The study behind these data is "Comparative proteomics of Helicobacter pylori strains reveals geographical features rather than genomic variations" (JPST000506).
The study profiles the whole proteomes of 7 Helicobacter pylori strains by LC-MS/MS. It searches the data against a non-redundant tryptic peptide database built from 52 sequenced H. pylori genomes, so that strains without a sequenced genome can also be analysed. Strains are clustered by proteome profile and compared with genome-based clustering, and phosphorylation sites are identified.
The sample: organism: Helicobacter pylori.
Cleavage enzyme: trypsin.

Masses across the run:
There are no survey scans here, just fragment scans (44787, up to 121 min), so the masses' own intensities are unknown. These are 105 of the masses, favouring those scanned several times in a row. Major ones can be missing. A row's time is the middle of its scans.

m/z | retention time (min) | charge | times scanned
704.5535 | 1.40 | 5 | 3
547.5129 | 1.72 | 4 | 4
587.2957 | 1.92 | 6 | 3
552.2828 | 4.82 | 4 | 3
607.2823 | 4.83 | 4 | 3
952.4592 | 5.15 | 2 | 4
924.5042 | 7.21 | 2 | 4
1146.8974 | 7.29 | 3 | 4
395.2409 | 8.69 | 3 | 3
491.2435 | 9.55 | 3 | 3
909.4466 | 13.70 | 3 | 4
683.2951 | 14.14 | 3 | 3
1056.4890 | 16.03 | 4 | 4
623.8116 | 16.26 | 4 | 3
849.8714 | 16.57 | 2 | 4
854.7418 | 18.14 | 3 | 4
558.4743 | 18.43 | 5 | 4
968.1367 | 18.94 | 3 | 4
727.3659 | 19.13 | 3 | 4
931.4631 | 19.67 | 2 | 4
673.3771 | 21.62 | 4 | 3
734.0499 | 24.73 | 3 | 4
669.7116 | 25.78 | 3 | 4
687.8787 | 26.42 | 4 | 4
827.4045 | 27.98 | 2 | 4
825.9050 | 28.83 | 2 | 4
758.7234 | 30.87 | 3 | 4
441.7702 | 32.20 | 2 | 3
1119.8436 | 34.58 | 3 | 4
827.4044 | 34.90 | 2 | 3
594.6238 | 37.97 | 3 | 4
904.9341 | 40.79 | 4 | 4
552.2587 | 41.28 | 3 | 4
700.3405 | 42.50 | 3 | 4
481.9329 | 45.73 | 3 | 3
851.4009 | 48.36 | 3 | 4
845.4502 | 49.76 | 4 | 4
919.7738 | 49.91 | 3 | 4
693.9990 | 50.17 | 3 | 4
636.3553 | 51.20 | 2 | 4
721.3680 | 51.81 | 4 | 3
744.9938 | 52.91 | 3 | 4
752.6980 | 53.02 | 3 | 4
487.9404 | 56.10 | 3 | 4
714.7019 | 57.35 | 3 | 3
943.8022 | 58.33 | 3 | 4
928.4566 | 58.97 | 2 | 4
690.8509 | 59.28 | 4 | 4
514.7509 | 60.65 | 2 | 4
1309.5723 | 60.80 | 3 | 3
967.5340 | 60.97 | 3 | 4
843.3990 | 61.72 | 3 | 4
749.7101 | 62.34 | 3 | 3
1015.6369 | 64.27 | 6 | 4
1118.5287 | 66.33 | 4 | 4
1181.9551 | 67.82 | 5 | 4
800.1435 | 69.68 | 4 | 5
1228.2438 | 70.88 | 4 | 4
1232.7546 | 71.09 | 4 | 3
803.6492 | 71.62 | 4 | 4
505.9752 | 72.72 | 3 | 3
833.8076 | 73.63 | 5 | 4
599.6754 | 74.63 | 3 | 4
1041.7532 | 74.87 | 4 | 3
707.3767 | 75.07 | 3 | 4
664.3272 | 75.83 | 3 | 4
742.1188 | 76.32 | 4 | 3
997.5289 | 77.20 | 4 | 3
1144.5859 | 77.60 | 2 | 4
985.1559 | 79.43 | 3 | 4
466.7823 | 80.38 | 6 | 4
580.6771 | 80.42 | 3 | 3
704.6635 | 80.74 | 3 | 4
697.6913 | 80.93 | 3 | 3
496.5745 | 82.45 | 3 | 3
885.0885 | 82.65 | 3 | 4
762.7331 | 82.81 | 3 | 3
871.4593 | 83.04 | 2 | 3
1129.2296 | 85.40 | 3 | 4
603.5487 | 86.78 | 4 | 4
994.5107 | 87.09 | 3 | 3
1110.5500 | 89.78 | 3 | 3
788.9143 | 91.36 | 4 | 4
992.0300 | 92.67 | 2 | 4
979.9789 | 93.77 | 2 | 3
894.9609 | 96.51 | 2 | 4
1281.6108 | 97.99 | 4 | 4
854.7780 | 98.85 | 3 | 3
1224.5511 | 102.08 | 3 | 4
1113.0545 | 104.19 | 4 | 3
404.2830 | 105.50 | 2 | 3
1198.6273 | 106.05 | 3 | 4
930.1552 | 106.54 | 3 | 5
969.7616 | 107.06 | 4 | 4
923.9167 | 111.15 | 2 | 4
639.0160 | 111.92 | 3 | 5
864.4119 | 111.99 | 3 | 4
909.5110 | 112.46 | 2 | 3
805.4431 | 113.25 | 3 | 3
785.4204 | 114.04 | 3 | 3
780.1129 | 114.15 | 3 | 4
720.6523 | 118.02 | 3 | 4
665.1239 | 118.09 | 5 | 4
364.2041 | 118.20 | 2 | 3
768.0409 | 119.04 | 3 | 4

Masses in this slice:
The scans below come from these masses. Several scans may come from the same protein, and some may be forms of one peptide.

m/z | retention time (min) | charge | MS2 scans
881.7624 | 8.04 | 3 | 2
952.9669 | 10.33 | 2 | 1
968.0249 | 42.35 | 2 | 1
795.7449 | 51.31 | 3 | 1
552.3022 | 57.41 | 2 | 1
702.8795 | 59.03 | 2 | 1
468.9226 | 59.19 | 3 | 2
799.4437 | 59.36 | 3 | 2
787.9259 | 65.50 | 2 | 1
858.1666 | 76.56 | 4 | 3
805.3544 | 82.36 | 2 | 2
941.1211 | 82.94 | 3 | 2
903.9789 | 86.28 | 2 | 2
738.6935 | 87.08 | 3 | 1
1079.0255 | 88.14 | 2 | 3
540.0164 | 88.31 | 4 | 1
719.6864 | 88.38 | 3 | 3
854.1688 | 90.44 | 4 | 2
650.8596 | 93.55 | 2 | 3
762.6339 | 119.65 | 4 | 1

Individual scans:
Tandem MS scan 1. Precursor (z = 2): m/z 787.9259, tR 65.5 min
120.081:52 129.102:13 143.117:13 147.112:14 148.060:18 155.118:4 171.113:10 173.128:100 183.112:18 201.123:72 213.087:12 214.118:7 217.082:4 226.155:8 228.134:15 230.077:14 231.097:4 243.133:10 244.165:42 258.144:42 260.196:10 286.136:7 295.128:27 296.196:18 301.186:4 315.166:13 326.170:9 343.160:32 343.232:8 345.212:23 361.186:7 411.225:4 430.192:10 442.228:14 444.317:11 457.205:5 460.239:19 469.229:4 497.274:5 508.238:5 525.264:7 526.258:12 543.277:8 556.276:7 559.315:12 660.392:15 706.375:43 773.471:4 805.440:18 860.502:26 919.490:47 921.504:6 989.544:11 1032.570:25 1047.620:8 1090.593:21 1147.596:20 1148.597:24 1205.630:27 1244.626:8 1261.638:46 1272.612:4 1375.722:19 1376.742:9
Possible identities:
- LSVNDLNIFVDTPK, secure, 99%
Peak assignments: F immonium 120.081, y1-H2O 129.102, y1 147.112, a2 173.128, b2-H2O 183.112, b2 201.123, y2-H2O 226.155, y2 244.165, NDL internal 343.160, y3 345.212, y4-H2O 442.228, NDLN internal 457.205, y4 460.239, y6 706.375
Likely also present: SLGLDTESLTDAILK [z=2] - b3 258.144, y2 260.196, y4 444.317, y6 660.392, y7 773.471, y8 860.502, y9 989.544, y10 1090.593, y11 1205.630, y13 1375.722

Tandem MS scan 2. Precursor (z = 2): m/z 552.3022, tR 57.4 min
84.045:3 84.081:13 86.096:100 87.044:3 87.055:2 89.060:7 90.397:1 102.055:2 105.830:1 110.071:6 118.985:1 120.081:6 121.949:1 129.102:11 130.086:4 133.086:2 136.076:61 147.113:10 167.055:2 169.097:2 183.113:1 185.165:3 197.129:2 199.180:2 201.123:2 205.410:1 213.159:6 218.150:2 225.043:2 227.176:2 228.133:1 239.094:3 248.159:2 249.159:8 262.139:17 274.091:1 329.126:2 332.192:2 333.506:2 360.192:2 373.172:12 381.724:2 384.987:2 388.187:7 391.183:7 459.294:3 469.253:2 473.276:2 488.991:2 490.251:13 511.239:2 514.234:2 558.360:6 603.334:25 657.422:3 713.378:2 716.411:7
Possible identities:
- (pyro)-QLYILVEDK, secure, 99%
Peak assignments: a1 84.045, K-NH3 immonium 84.081, L/I immonium 86.096, E immonium 102.055, y1-H2O 129.102, y1-NH3 130.086, Y immonium 136.076, y1 147.113, LV-CO internal 185.165, a2 197.129, IL-CO internal 199.180, LV internal 213.159, IL internal 227.176, y2 262.139, a3 360.192, y3-H2O 373.172, b3 388.187, y3 391.183, y4 490.251, y5 603.334

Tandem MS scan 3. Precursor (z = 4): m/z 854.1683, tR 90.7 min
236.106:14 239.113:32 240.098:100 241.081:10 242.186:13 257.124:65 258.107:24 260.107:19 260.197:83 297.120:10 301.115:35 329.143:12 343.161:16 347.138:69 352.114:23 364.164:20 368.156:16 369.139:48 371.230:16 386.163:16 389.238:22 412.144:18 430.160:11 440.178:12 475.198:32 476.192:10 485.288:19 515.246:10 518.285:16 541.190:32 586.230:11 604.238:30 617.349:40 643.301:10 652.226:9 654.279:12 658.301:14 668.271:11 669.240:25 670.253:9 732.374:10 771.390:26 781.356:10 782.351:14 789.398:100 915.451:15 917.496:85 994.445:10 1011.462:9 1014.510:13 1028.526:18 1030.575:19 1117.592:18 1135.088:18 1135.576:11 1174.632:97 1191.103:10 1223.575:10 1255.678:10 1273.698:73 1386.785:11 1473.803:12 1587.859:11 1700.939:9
Possible identities:
- SMQQEANDIQTNTHDINSIVGSIKGDVEELK, secure, 99%
Peak assignments: TH internal 239.113, QE-H2O internal 240.098, y2-H2O 242.186, QQ internal 257.124, QE internal 258.107, MQ internal 260.107, y2 260.197, AND internal 301.115, QEA internal 329.143, NDI internal 343.161, b3 347.138, y3-H2O 371.230, y3 389.238, EAND internal 430.160, b4 475.198, y4 518.285, b5-H2O 586.230, b5 604.238, y5 617.349, y6 732.374, y7-H2O 771.390, y7 789.398, y8 917.496, y9 1030.575, y21 2+ 1135.088, y11 1174.632, y12 1273.698, y13 1386.785, y14 1473.803, y15 1587.859, y16 1700.939

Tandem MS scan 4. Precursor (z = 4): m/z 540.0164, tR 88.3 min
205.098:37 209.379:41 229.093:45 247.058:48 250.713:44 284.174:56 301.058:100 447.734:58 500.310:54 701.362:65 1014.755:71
Possible identities:
- NNLYGMVFGLNSFDITSHK, uncertain, 60%
Peak assignments: b2 229.093, y2 284.174

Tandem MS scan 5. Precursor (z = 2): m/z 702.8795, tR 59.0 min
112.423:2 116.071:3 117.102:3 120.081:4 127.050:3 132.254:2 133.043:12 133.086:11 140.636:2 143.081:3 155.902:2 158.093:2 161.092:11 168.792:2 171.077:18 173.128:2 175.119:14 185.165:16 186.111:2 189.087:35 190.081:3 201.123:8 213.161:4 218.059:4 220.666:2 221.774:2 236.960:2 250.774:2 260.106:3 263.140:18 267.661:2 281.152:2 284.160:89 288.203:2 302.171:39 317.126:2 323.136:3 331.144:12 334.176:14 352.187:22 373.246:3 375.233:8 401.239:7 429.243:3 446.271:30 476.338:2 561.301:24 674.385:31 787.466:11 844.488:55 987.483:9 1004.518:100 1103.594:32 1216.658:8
Possible identities:
- TSLVC(cam)GLLDASLR, secure, 99%
Peak assignments: C(cam) immonium 133.043, y1-NH3 158.093, a2 161.092, b2-H2O 171.077, SL-CO internal 173.128, y1 175.119, LV-CO internal 185.165, b2 189.087, SL internal 201.123, LV internal 213.161, C(cam)G internal 218.059, VC(cam) internal 260.106, b3-H2O 284.160, y2 288.203, b3 302.171, VC(cam)G internal 317.126, C(cam)GL internal 331.144, a4 373.246, y3 375.233, b4 401.239, y4-NH3 429.243, y4 446.271, y5 561.301, y6 674.385, y7 787.466, y8 844.488, y9-NH3 987.483, y9 1004.518, y10 1103.594, y11 1216.658

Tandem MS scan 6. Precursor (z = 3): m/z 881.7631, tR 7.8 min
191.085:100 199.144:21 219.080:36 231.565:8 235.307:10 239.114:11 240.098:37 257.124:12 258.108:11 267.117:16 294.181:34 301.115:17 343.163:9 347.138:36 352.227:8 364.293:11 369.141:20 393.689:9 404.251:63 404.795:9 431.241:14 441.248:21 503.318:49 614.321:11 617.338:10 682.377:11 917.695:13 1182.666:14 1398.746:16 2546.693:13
Against scan 3, this peptide measures about 770.38 Da lighter. Shared peaks include that scan's b3. Moved by the same mass: that scan's y11 to 404.251 (y4 here), y12 to 503.318 (y5 here).
Possible identities:
- SMQQEANDIQTNTHDINSIVGSIK, probable, 90%
Peak assignments: a2 191.085, b2 219.080, TH internal 239.114, QE-H2O internal 240.098, QQ internal 257.124, QE internal 258.108, AND internal 301.115, NDI internal 343.163, b3 347.138, y7 2+ 352.227, y4 404.251, y5 503.318, y11 1182.666

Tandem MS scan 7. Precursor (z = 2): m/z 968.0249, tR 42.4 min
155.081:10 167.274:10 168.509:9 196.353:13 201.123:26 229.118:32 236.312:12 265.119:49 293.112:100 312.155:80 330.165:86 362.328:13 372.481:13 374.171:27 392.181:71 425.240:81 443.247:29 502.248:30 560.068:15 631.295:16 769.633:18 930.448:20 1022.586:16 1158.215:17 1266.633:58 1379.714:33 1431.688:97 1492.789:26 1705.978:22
Possible identities:
- DLTLIIDENTAFSNIKK, probable, 90%
Peak assignments: a2 201.123, b2 229.118, b3-H2O 312.155, b3 330.165, b4-H2O 425.240, b4 443.247, y11 1266.633, y12 1379.714, y13 1492.789

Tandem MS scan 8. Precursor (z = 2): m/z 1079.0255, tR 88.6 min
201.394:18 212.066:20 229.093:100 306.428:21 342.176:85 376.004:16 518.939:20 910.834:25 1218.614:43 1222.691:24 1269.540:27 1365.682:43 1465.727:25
Possible identities:
- NNLYGMVFGLNSFDITSHK, uncertain, 60%
Peak assignments: b2-NH3 212.066, b2 229.093, b3 342.176, y11 1218.614, y12 1365.682

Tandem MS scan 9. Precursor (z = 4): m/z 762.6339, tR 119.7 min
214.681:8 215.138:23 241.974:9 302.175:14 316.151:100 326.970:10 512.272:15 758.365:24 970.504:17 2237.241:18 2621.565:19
Possible identities:
- SDLITLSAGENIESHLAYYLVC(cam)NHSLK, uncertain, 60%
Peak assignments: IT internal 215.138, b3 316.151, b5-H2O 512.272, y6 758.365, y8 970.504

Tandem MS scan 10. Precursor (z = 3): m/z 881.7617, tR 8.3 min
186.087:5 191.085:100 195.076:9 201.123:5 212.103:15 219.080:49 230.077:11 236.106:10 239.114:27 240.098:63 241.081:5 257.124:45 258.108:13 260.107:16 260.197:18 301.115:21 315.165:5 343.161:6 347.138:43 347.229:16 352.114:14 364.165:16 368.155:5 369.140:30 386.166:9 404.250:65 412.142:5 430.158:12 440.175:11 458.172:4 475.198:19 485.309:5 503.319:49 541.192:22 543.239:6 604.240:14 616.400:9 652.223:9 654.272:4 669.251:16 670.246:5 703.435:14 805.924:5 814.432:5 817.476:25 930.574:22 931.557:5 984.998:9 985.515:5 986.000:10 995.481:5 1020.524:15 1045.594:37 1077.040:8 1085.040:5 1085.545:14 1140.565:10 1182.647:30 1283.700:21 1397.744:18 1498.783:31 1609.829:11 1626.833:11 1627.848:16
The same precursor as scan 6. The peaks in common include scan 6's b2, b3, y4, y5 and y11.
Possible identities:
- SMQQEANDIQTNTHDINSIVGSIK, secure, 99%
Peak assignments: AN internal 186.087, a2 191.085, SI internal 201.123, b2 219.080, ND internal 230.077, TH internal 239.114, QE-H2O internal 240.098, QQ internal 257.124, QE internal 258.108, MQ internal 260.107, y2 260.197, AND internal 301.115, INS internal 315.165, NDI internal 343.161, b3 347.138, y3 347.229, QQE-H2O internal 368.155, QQE internal 386.166, y4 404.250, EAND internal 430.158, b4-NH3 458.172, b4 475.198, y5-H2O 485.309, y5 503.319, b5 604.240, y6 616.400, y7 703.435, y8 817.476, y18 2+ 984.998, y19 2+ 1020.524, y10 1045.594, y20 2+ 1085.040, y20 2+ iso1 1085.545, y21-NH3 2+ 1140.565, y11 1182.647, y12 1283.700, y13 1397.744, y14 1498.783, y15-NH3 1609.829, y15 1626.833, y15 iso1 1627.848

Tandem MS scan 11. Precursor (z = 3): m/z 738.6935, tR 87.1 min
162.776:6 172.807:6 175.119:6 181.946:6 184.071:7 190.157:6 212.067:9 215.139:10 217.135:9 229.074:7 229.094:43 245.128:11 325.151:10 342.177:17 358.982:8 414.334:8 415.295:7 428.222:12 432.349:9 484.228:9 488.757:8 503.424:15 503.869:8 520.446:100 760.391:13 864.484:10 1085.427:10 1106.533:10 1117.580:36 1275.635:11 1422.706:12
Possible identities:
- NNLYGMVFGLNSFDITSH(cam)K, outside chance, 35%
Peak assignments: b2-NH3 212.067, b2 229.094, b3-NH3 325.151, b3 342.177, y3 428.222, y11 1275.635, y12 1422.706

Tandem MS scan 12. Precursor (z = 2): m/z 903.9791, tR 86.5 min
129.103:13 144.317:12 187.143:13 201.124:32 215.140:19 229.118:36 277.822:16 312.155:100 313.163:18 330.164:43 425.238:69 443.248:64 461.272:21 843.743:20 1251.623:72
Compared with scan 7, the neutral mass is about 128.09 Da lighter. Shared peaks include that scan's b2, b3 and b4. Moved by the same mass: that scan's y12 to 1251.623 (y11 here).
Possible identities:
- DLTLIIDENTAFSNIK, probable, 90%
Peak assignments: y1-H2O 129.103, LT-CO internal 187.143, a2 201.124, LT internal 215.140, b2 229.118, b3-H2O 312.155, b3 330.164, b4-H2O 425.238, b4 443.248, y4 461.272, y11 1251.623

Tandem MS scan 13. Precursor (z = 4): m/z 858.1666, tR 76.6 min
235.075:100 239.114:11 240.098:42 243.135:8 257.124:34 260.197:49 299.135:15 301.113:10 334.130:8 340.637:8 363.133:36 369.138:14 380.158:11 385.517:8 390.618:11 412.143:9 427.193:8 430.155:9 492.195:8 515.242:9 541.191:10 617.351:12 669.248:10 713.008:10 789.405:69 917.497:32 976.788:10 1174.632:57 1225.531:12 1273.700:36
Relative to scan 3, this peptide measures about 15.99 Da heavier. The peaks in common include scan 3's y2, y5, y7, y8, y11 and y12. Shifted by that mass: scan 3's b3 to 363.133.
Possible identities:
- SM(ox)QQEANDIQTNTHDINSIVGSIKGDVEELK, probable, 90%
Peak assignments: b2 235.075, TH internal 239.114, EL internal 243.135, QQ internal 257.124, y2 260.197, b3-CH4SO 299.135, AND internal 301.113, b3 363.133, b4-CH4SO 427.193, EAND internal 430.155, y5 617.351, y7 789.405, y8 917.497, y11 1174.632, y12 1273.700

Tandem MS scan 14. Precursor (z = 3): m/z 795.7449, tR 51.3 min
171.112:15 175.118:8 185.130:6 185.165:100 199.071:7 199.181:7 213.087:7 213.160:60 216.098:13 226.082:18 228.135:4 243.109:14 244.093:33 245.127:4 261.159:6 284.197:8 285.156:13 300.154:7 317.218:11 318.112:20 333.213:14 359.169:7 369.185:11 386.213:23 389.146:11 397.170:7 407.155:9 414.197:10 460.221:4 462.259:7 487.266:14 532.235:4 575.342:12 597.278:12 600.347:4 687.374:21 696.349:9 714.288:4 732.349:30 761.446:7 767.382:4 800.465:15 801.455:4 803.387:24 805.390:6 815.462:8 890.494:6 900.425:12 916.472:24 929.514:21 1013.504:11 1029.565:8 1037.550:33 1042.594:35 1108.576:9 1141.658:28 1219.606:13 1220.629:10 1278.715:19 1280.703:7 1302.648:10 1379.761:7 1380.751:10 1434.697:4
Possible identities:
- GLNEYAPFNTHVLEISLTPNR, secure, 99%
Peak assignments: b2 171.112, y1 175.118, b3 285.156, PFN internal 359.169, y3-NH3 369.185, y3 386.213, NEY-H2O internal 389.146, b4-NH3 397.170, NEY internal 407.155, b4 414.197, PFNT internal 460.221, y4 487.266, PFNTH internal 597.278, y5 600.347, y6 687.374, PFNTHV internal 696.349, y7 800.465, y8 929.514, y9 1042.594, y10 1141.658, y11 1278.715, y12 1379.761

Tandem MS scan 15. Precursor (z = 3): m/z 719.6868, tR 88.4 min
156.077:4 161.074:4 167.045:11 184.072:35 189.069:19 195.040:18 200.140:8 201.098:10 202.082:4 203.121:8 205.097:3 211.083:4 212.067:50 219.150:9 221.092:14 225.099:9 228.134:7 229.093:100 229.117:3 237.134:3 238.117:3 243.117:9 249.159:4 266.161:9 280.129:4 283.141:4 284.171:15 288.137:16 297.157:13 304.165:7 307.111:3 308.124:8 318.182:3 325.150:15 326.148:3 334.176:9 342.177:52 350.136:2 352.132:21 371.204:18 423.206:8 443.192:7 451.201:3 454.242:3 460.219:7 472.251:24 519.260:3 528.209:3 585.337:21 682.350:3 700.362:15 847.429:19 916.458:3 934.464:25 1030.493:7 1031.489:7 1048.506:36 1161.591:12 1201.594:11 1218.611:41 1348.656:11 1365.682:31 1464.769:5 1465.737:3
Possible identities:
- NNLYGMVFGLNSFDITSHK, secure, 99%
Peak assignments: GM-CO internal 161.074, NS-H2O internal 184.072, GM internal 189.069, NL-CO internal 200.140, a2 201.098, NS internal 202.082, FG internal 205.097, b2-H2O 211.083, b2-NH3 212.067, YG internal 221.092, SH internal 225.099, NL internal 228.134, b2 229.093, DI internal 229.117, y2-H2O 266.161, y2 284.171, GMV internal 288.137, VFG internal 304.165, FGL internal 318.182, b3-NH3 325.150, TSH internal 326.148, LYG internal 334.176, b3 342.177, SFD internal 350.136, YGM internal 352.132, y3 371.204, YGMV internal 451.201, y4-H2O 454.242, y4 472.251, y5 585.337, y6-H2O 682.350, y6 700.362, y7 847.429, y8-H2O 916.458, y8 934.464, y9-H2O 1030.493, y9-NH3 1031.489, y9 1048.506, y10 1161.591, y11-NH3 1201.594, y11 1218.611, y12-NH3 1348.656, y12 1365.682

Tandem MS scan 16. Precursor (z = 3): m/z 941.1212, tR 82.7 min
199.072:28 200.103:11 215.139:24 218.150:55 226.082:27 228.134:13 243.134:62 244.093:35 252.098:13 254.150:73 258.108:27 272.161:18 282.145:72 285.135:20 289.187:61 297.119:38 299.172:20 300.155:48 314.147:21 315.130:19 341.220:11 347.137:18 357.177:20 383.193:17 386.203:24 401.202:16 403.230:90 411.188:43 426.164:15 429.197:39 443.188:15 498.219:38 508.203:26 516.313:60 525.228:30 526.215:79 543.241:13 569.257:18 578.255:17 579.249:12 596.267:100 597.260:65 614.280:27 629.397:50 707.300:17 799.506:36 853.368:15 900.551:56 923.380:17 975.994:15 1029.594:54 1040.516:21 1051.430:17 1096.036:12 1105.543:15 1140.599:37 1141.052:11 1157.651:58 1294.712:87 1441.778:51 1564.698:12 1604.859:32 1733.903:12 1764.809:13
Possible identities:
- EGLENAQESMQYFHQETGLLLNAAK, secure, 99%
Peak assignments: AQ internal 200.103, LE-CO internal 215.139, y2 218.150, EN-H2O internal 226.082, LN internal 228.134, LE internal 243.134, EN internal 244.093, QE internal 258.108, a3 272.161, b3-H2O 282.145, FH internal 285.135, y3 289.187, ENA-H2O internal 297.119, LNA internal 299.172, b3 300.155, NAQ internal 314.147, ENA internal 315.130, LLN internal 341.220, SMQ internal 347.137, LEN internal 357.177, y4-NH3 386.203, a4 401.202, y4 403.230, b4-H2O 411.188, b4 429.197, ENAQ internal 443.188, y5 516.313, b5-H2O 525.228, b5-NH3 526.215, b5 543.241, b6-H2O 596.267, b6 614.280, y6 629.397, y8 799.506, b8-H2O 853.368, y9 900.551, y17 2+ 975.994, y10 1029.594, y18 2+ 1040.516, y19-NH3 2+ 1096.036, y11 1157.651, y12 1294.712, y13 1441.778

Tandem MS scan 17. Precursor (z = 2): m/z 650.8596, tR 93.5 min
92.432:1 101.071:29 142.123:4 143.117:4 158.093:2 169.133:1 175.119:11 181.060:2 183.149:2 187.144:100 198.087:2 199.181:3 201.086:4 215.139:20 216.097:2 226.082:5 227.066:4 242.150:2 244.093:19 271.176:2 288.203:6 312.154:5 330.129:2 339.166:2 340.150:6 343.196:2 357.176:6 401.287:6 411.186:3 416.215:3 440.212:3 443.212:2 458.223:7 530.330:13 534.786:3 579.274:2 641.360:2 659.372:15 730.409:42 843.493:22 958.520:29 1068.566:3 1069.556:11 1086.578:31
Possible identities:
- TIQDIAEEILR, secure, 99%
Peak assignments: Q immonium 101.071, y1-NH3 158.093, y1 175.119, a2 187.144, AE internal 201.086, b2 215.139, QD-CO internal 216.097, IQ internal 242.150, QD internal 244.093, y2-NH3 271.176, y2 288.203, AEE internal 330.129, b3 343.196, IQD internal 357.176, y3 401.287, b4-H2O 440.212, IAEE internal 443.212, b4 458.223, y4 530.330, y9-H2O 2+ 534.786, y5-H2O 641.360, y5 659.372, y6 730.409, y7 843.493, y8 958.520, y9-H2O 1068.566, y9-NH3 1069.556, y9 1086.578

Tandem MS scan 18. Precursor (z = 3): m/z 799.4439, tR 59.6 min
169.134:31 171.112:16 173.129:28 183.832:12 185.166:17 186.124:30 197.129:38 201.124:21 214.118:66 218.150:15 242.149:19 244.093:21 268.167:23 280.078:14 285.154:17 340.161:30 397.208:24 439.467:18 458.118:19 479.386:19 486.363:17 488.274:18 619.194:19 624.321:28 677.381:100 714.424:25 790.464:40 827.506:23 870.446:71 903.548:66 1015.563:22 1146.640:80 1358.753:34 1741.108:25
Possible identities:
- NVAPNQFVPVALN(deam)GALIGSTTIAK, probable, 90%
Peak assignments: VP-CO internal 169.134, VA internal 171.112, a2 186.124, VP internal 197.129, y2-NH3 201.124, b2 214.118, y2 218.150, GAL internal 242.149, N(deam)GA internal 244.093, VAP internal 268.167, b3 285.154, PNQ internal 340.161, y7 677.381, y8 790.464, b8 870.446, y9 903.548, y12 1146.640

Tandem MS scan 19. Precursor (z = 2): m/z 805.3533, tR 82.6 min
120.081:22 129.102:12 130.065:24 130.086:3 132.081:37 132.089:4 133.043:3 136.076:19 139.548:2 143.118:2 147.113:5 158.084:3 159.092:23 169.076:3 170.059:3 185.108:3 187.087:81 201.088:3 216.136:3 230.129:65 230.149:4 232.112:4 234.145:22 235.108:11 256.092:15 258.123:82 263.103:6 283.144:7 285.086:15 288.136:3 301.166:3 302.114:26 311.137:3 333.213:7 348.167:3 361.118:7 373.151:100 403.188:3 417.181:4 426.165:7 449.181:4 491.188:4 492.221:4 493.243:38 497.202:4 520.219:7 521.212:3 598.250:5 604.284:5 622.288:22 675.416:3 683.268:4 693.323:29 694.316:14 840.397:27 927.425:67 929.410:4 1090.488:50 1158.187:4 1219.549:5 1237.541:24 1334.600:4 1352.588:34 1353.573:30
Possible identities:
- AWDFYSFAEC(cam)VSK, secure, 99%
Peak assignments: F immonium 120.081, y1-H2O 129.102, y1-NH3 130.086, C(cam) immonium 133.043, Y immonium 136.076, y1 147.113, W immonium 159.092, AE internal 201.088, y2-H2O 216.136, a2 230.129, y2 234.145, SF internal 235.108, b2 258.123, DF internal 263.103, FY-CO internal 283.144, WD internal 302.114, FY internal 311.137, y3 333.213, AEC(cam) internal 361.118, b3 373.151, DFY internal 426.165, WDF internal 449.181, a4 492.221, y4 493.243, b4 520.219, y5 622.288, y6 693.323, y7 840.397, y8 927.425, y9 1090.488, y10-H2O 1219.549, y11 1352.588

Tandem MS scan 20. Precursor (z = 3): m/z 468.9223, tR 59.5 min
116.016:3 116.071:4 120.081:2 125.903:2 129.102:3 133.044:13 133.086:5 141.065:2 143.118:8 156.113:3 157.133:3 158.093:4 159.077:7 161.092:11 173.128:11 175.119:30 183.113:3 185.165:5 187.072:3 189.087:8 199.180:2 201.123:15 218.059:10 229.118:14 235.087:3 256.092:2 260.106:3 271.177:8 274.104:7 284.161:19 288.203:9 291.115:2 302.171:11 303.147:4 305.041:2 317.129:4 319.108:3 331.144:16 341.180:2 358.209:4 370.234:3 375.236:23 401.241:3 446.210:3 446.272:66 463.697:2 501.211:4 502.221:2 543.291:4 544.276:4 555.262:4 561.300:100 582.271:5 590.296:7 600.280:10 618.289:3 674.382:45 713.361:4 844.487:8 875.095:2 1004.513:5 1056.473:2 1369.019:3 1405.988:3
Same neutral mass as scan 5, at another charge and at about the same time. The peaks in common include scan 5's y1, y2, y3, y4, y5, y6, y8 and y9.
Possible identities:
- TSLVC(cam)GLLDASLR, secure, 99%
Peak assignments: C(cam) immonium 133.044, AS-H2O internal 141.065, y1-NH3 158.093, AS internal 159.077, a2 161.092, SL-CO internal 173.128, y1 175.119, SL-H2O internal 183.113, DA internal 187.072, b2 189.087, SL internal 201.123, C(cam)G internal 218.059, LD internal 229.118, DAS-H2O internal 256.092, VC(cam) internal 260.106, y2-NH3 271.177, DAS internal 274.104, b3-H2O 284.161, y2 288.203, b3 302.171, VC(cam)G internal 317.129, C(cam)GL internal 331.144, y3-NH3 358.209, y3 375.236, b4 401.241, y4 446.272, y5-H2O 543.291, y5-NH3 544.276, y5 561.300, a6 590.296, b6-H2O 600.280, b6 618.289, y6 674.382, b7-H2O 713.361, y8 844.487, y9 1004.513

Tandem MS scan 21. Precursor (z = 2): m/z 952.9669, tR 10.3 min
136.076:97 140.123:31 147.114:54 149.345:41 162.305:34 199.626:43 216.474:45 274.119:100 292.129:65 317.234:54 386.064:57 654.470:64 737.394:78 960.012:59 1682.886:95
Possible identities:
- GSFYLDDKEISFENLK, uncertain, 60%
Peak assignments: Y immonium 136.076, y1 147.114, b3-H2O 274.119, b3 292.129, y6 737.394

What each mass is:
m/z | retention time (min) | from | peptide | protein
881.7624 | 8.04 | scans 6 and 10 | SMQQEANDIQTNTHDINSIVGSIK | Hemolysin (A0A1Q2RUL0)
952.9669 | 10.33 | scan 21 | GSFYLDDKEISFENLK (uncertain) | Biopolymer transporter ExbD (A0A0K9MPI7), if the peptide is right
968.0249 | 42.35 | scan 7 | DLTLIIDENTAFSNIKK | a variant or close relative of pheT
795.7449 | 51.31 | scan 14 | GLNEYAPFNTHVLEISLTPNR | a variant or close relative of pheT
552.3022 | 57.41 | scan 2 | (pyro)-QLYILVEDK | Biopolymer transporter ExbD (A0A0K9MPI7)
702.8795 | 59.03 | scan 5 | TSLVC(cam)GLLDASLR | pheT
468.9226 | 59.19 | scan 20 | TSLVC(cam)GLLDASLR | pheT
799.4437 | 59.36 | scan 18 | NVAPNQFVPVALN(deam)GALIGSTTIAK | pheT
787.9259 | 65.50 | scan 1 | LSVNDLNIFVDTPK | a variant or close relative of pheT
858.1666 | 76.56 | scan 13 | SM(ox)QQEANDIQTNTHDINSIVGSIKGDVEELK | Hemolysin (A0A1Q2RUL0)
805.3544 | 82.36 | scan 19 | AWDFYSFAEC(cam)VSK | pheT
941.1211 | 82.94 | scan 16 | EGLENAQESMQYFHQETGLLLNAAK | Hemolysin (A0A1Q2RUL0)
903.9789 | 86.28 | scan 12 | DLTLIIDENTAFSNIK | a variant or close relative of pheT
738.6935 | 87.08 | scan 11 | NNLYGMVFGLNSFDITSH(cam)K (only a guess) | a variant or close relative of Hemolysin (A0A1Q2RUL0), if the peptide is right
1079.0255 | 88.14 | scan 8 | NNLYGMVFGLNSFDITSHK (uncertain) | a variant or close relative of Hemolysin (A0A1Q2RUL0), if the peptide is right
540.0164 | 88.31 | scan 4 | NNLYGMVFGLNSFDITSHK (uncertain) | a variant or close relative of Hemolysin (A0A1Q2RUL0), if the peptide is right
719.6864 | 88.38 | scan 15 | NNLYGMVFGLNSFDITSHK | a variant or close relative of Hemolysin (A0A1Q2RUL0)
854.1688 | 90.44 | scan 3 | SMQQEANDIQTNTHDINSIVGSIKGDVEELK | Hemolysin (A0A1Q2RUL0)
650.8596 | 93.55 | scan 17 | TIQDIAEEILR | pheT
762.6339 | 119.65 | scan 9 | SDLITLSAGENIESHLAYYLVC(cam)NHSLK (uncertain) | a variant or close relative of pheT, if the peptide is right

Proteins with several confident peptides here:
- Scans 1, 5, 7, 12, 14, 17, 18, 19 and 20: 8 peptides of Phenylalanine--tRNA ligase beta subunit (pheT, P56145) or of its close relatives. Scan 9 may belong here too.
- Scans 3, 6, 10, 13, 15 and 16: 4 peptides of Hemolysin (F7218_05725, A0A1Q2RUL0) or of its close relatives. Scans 4, 8 and 11 may belong here too.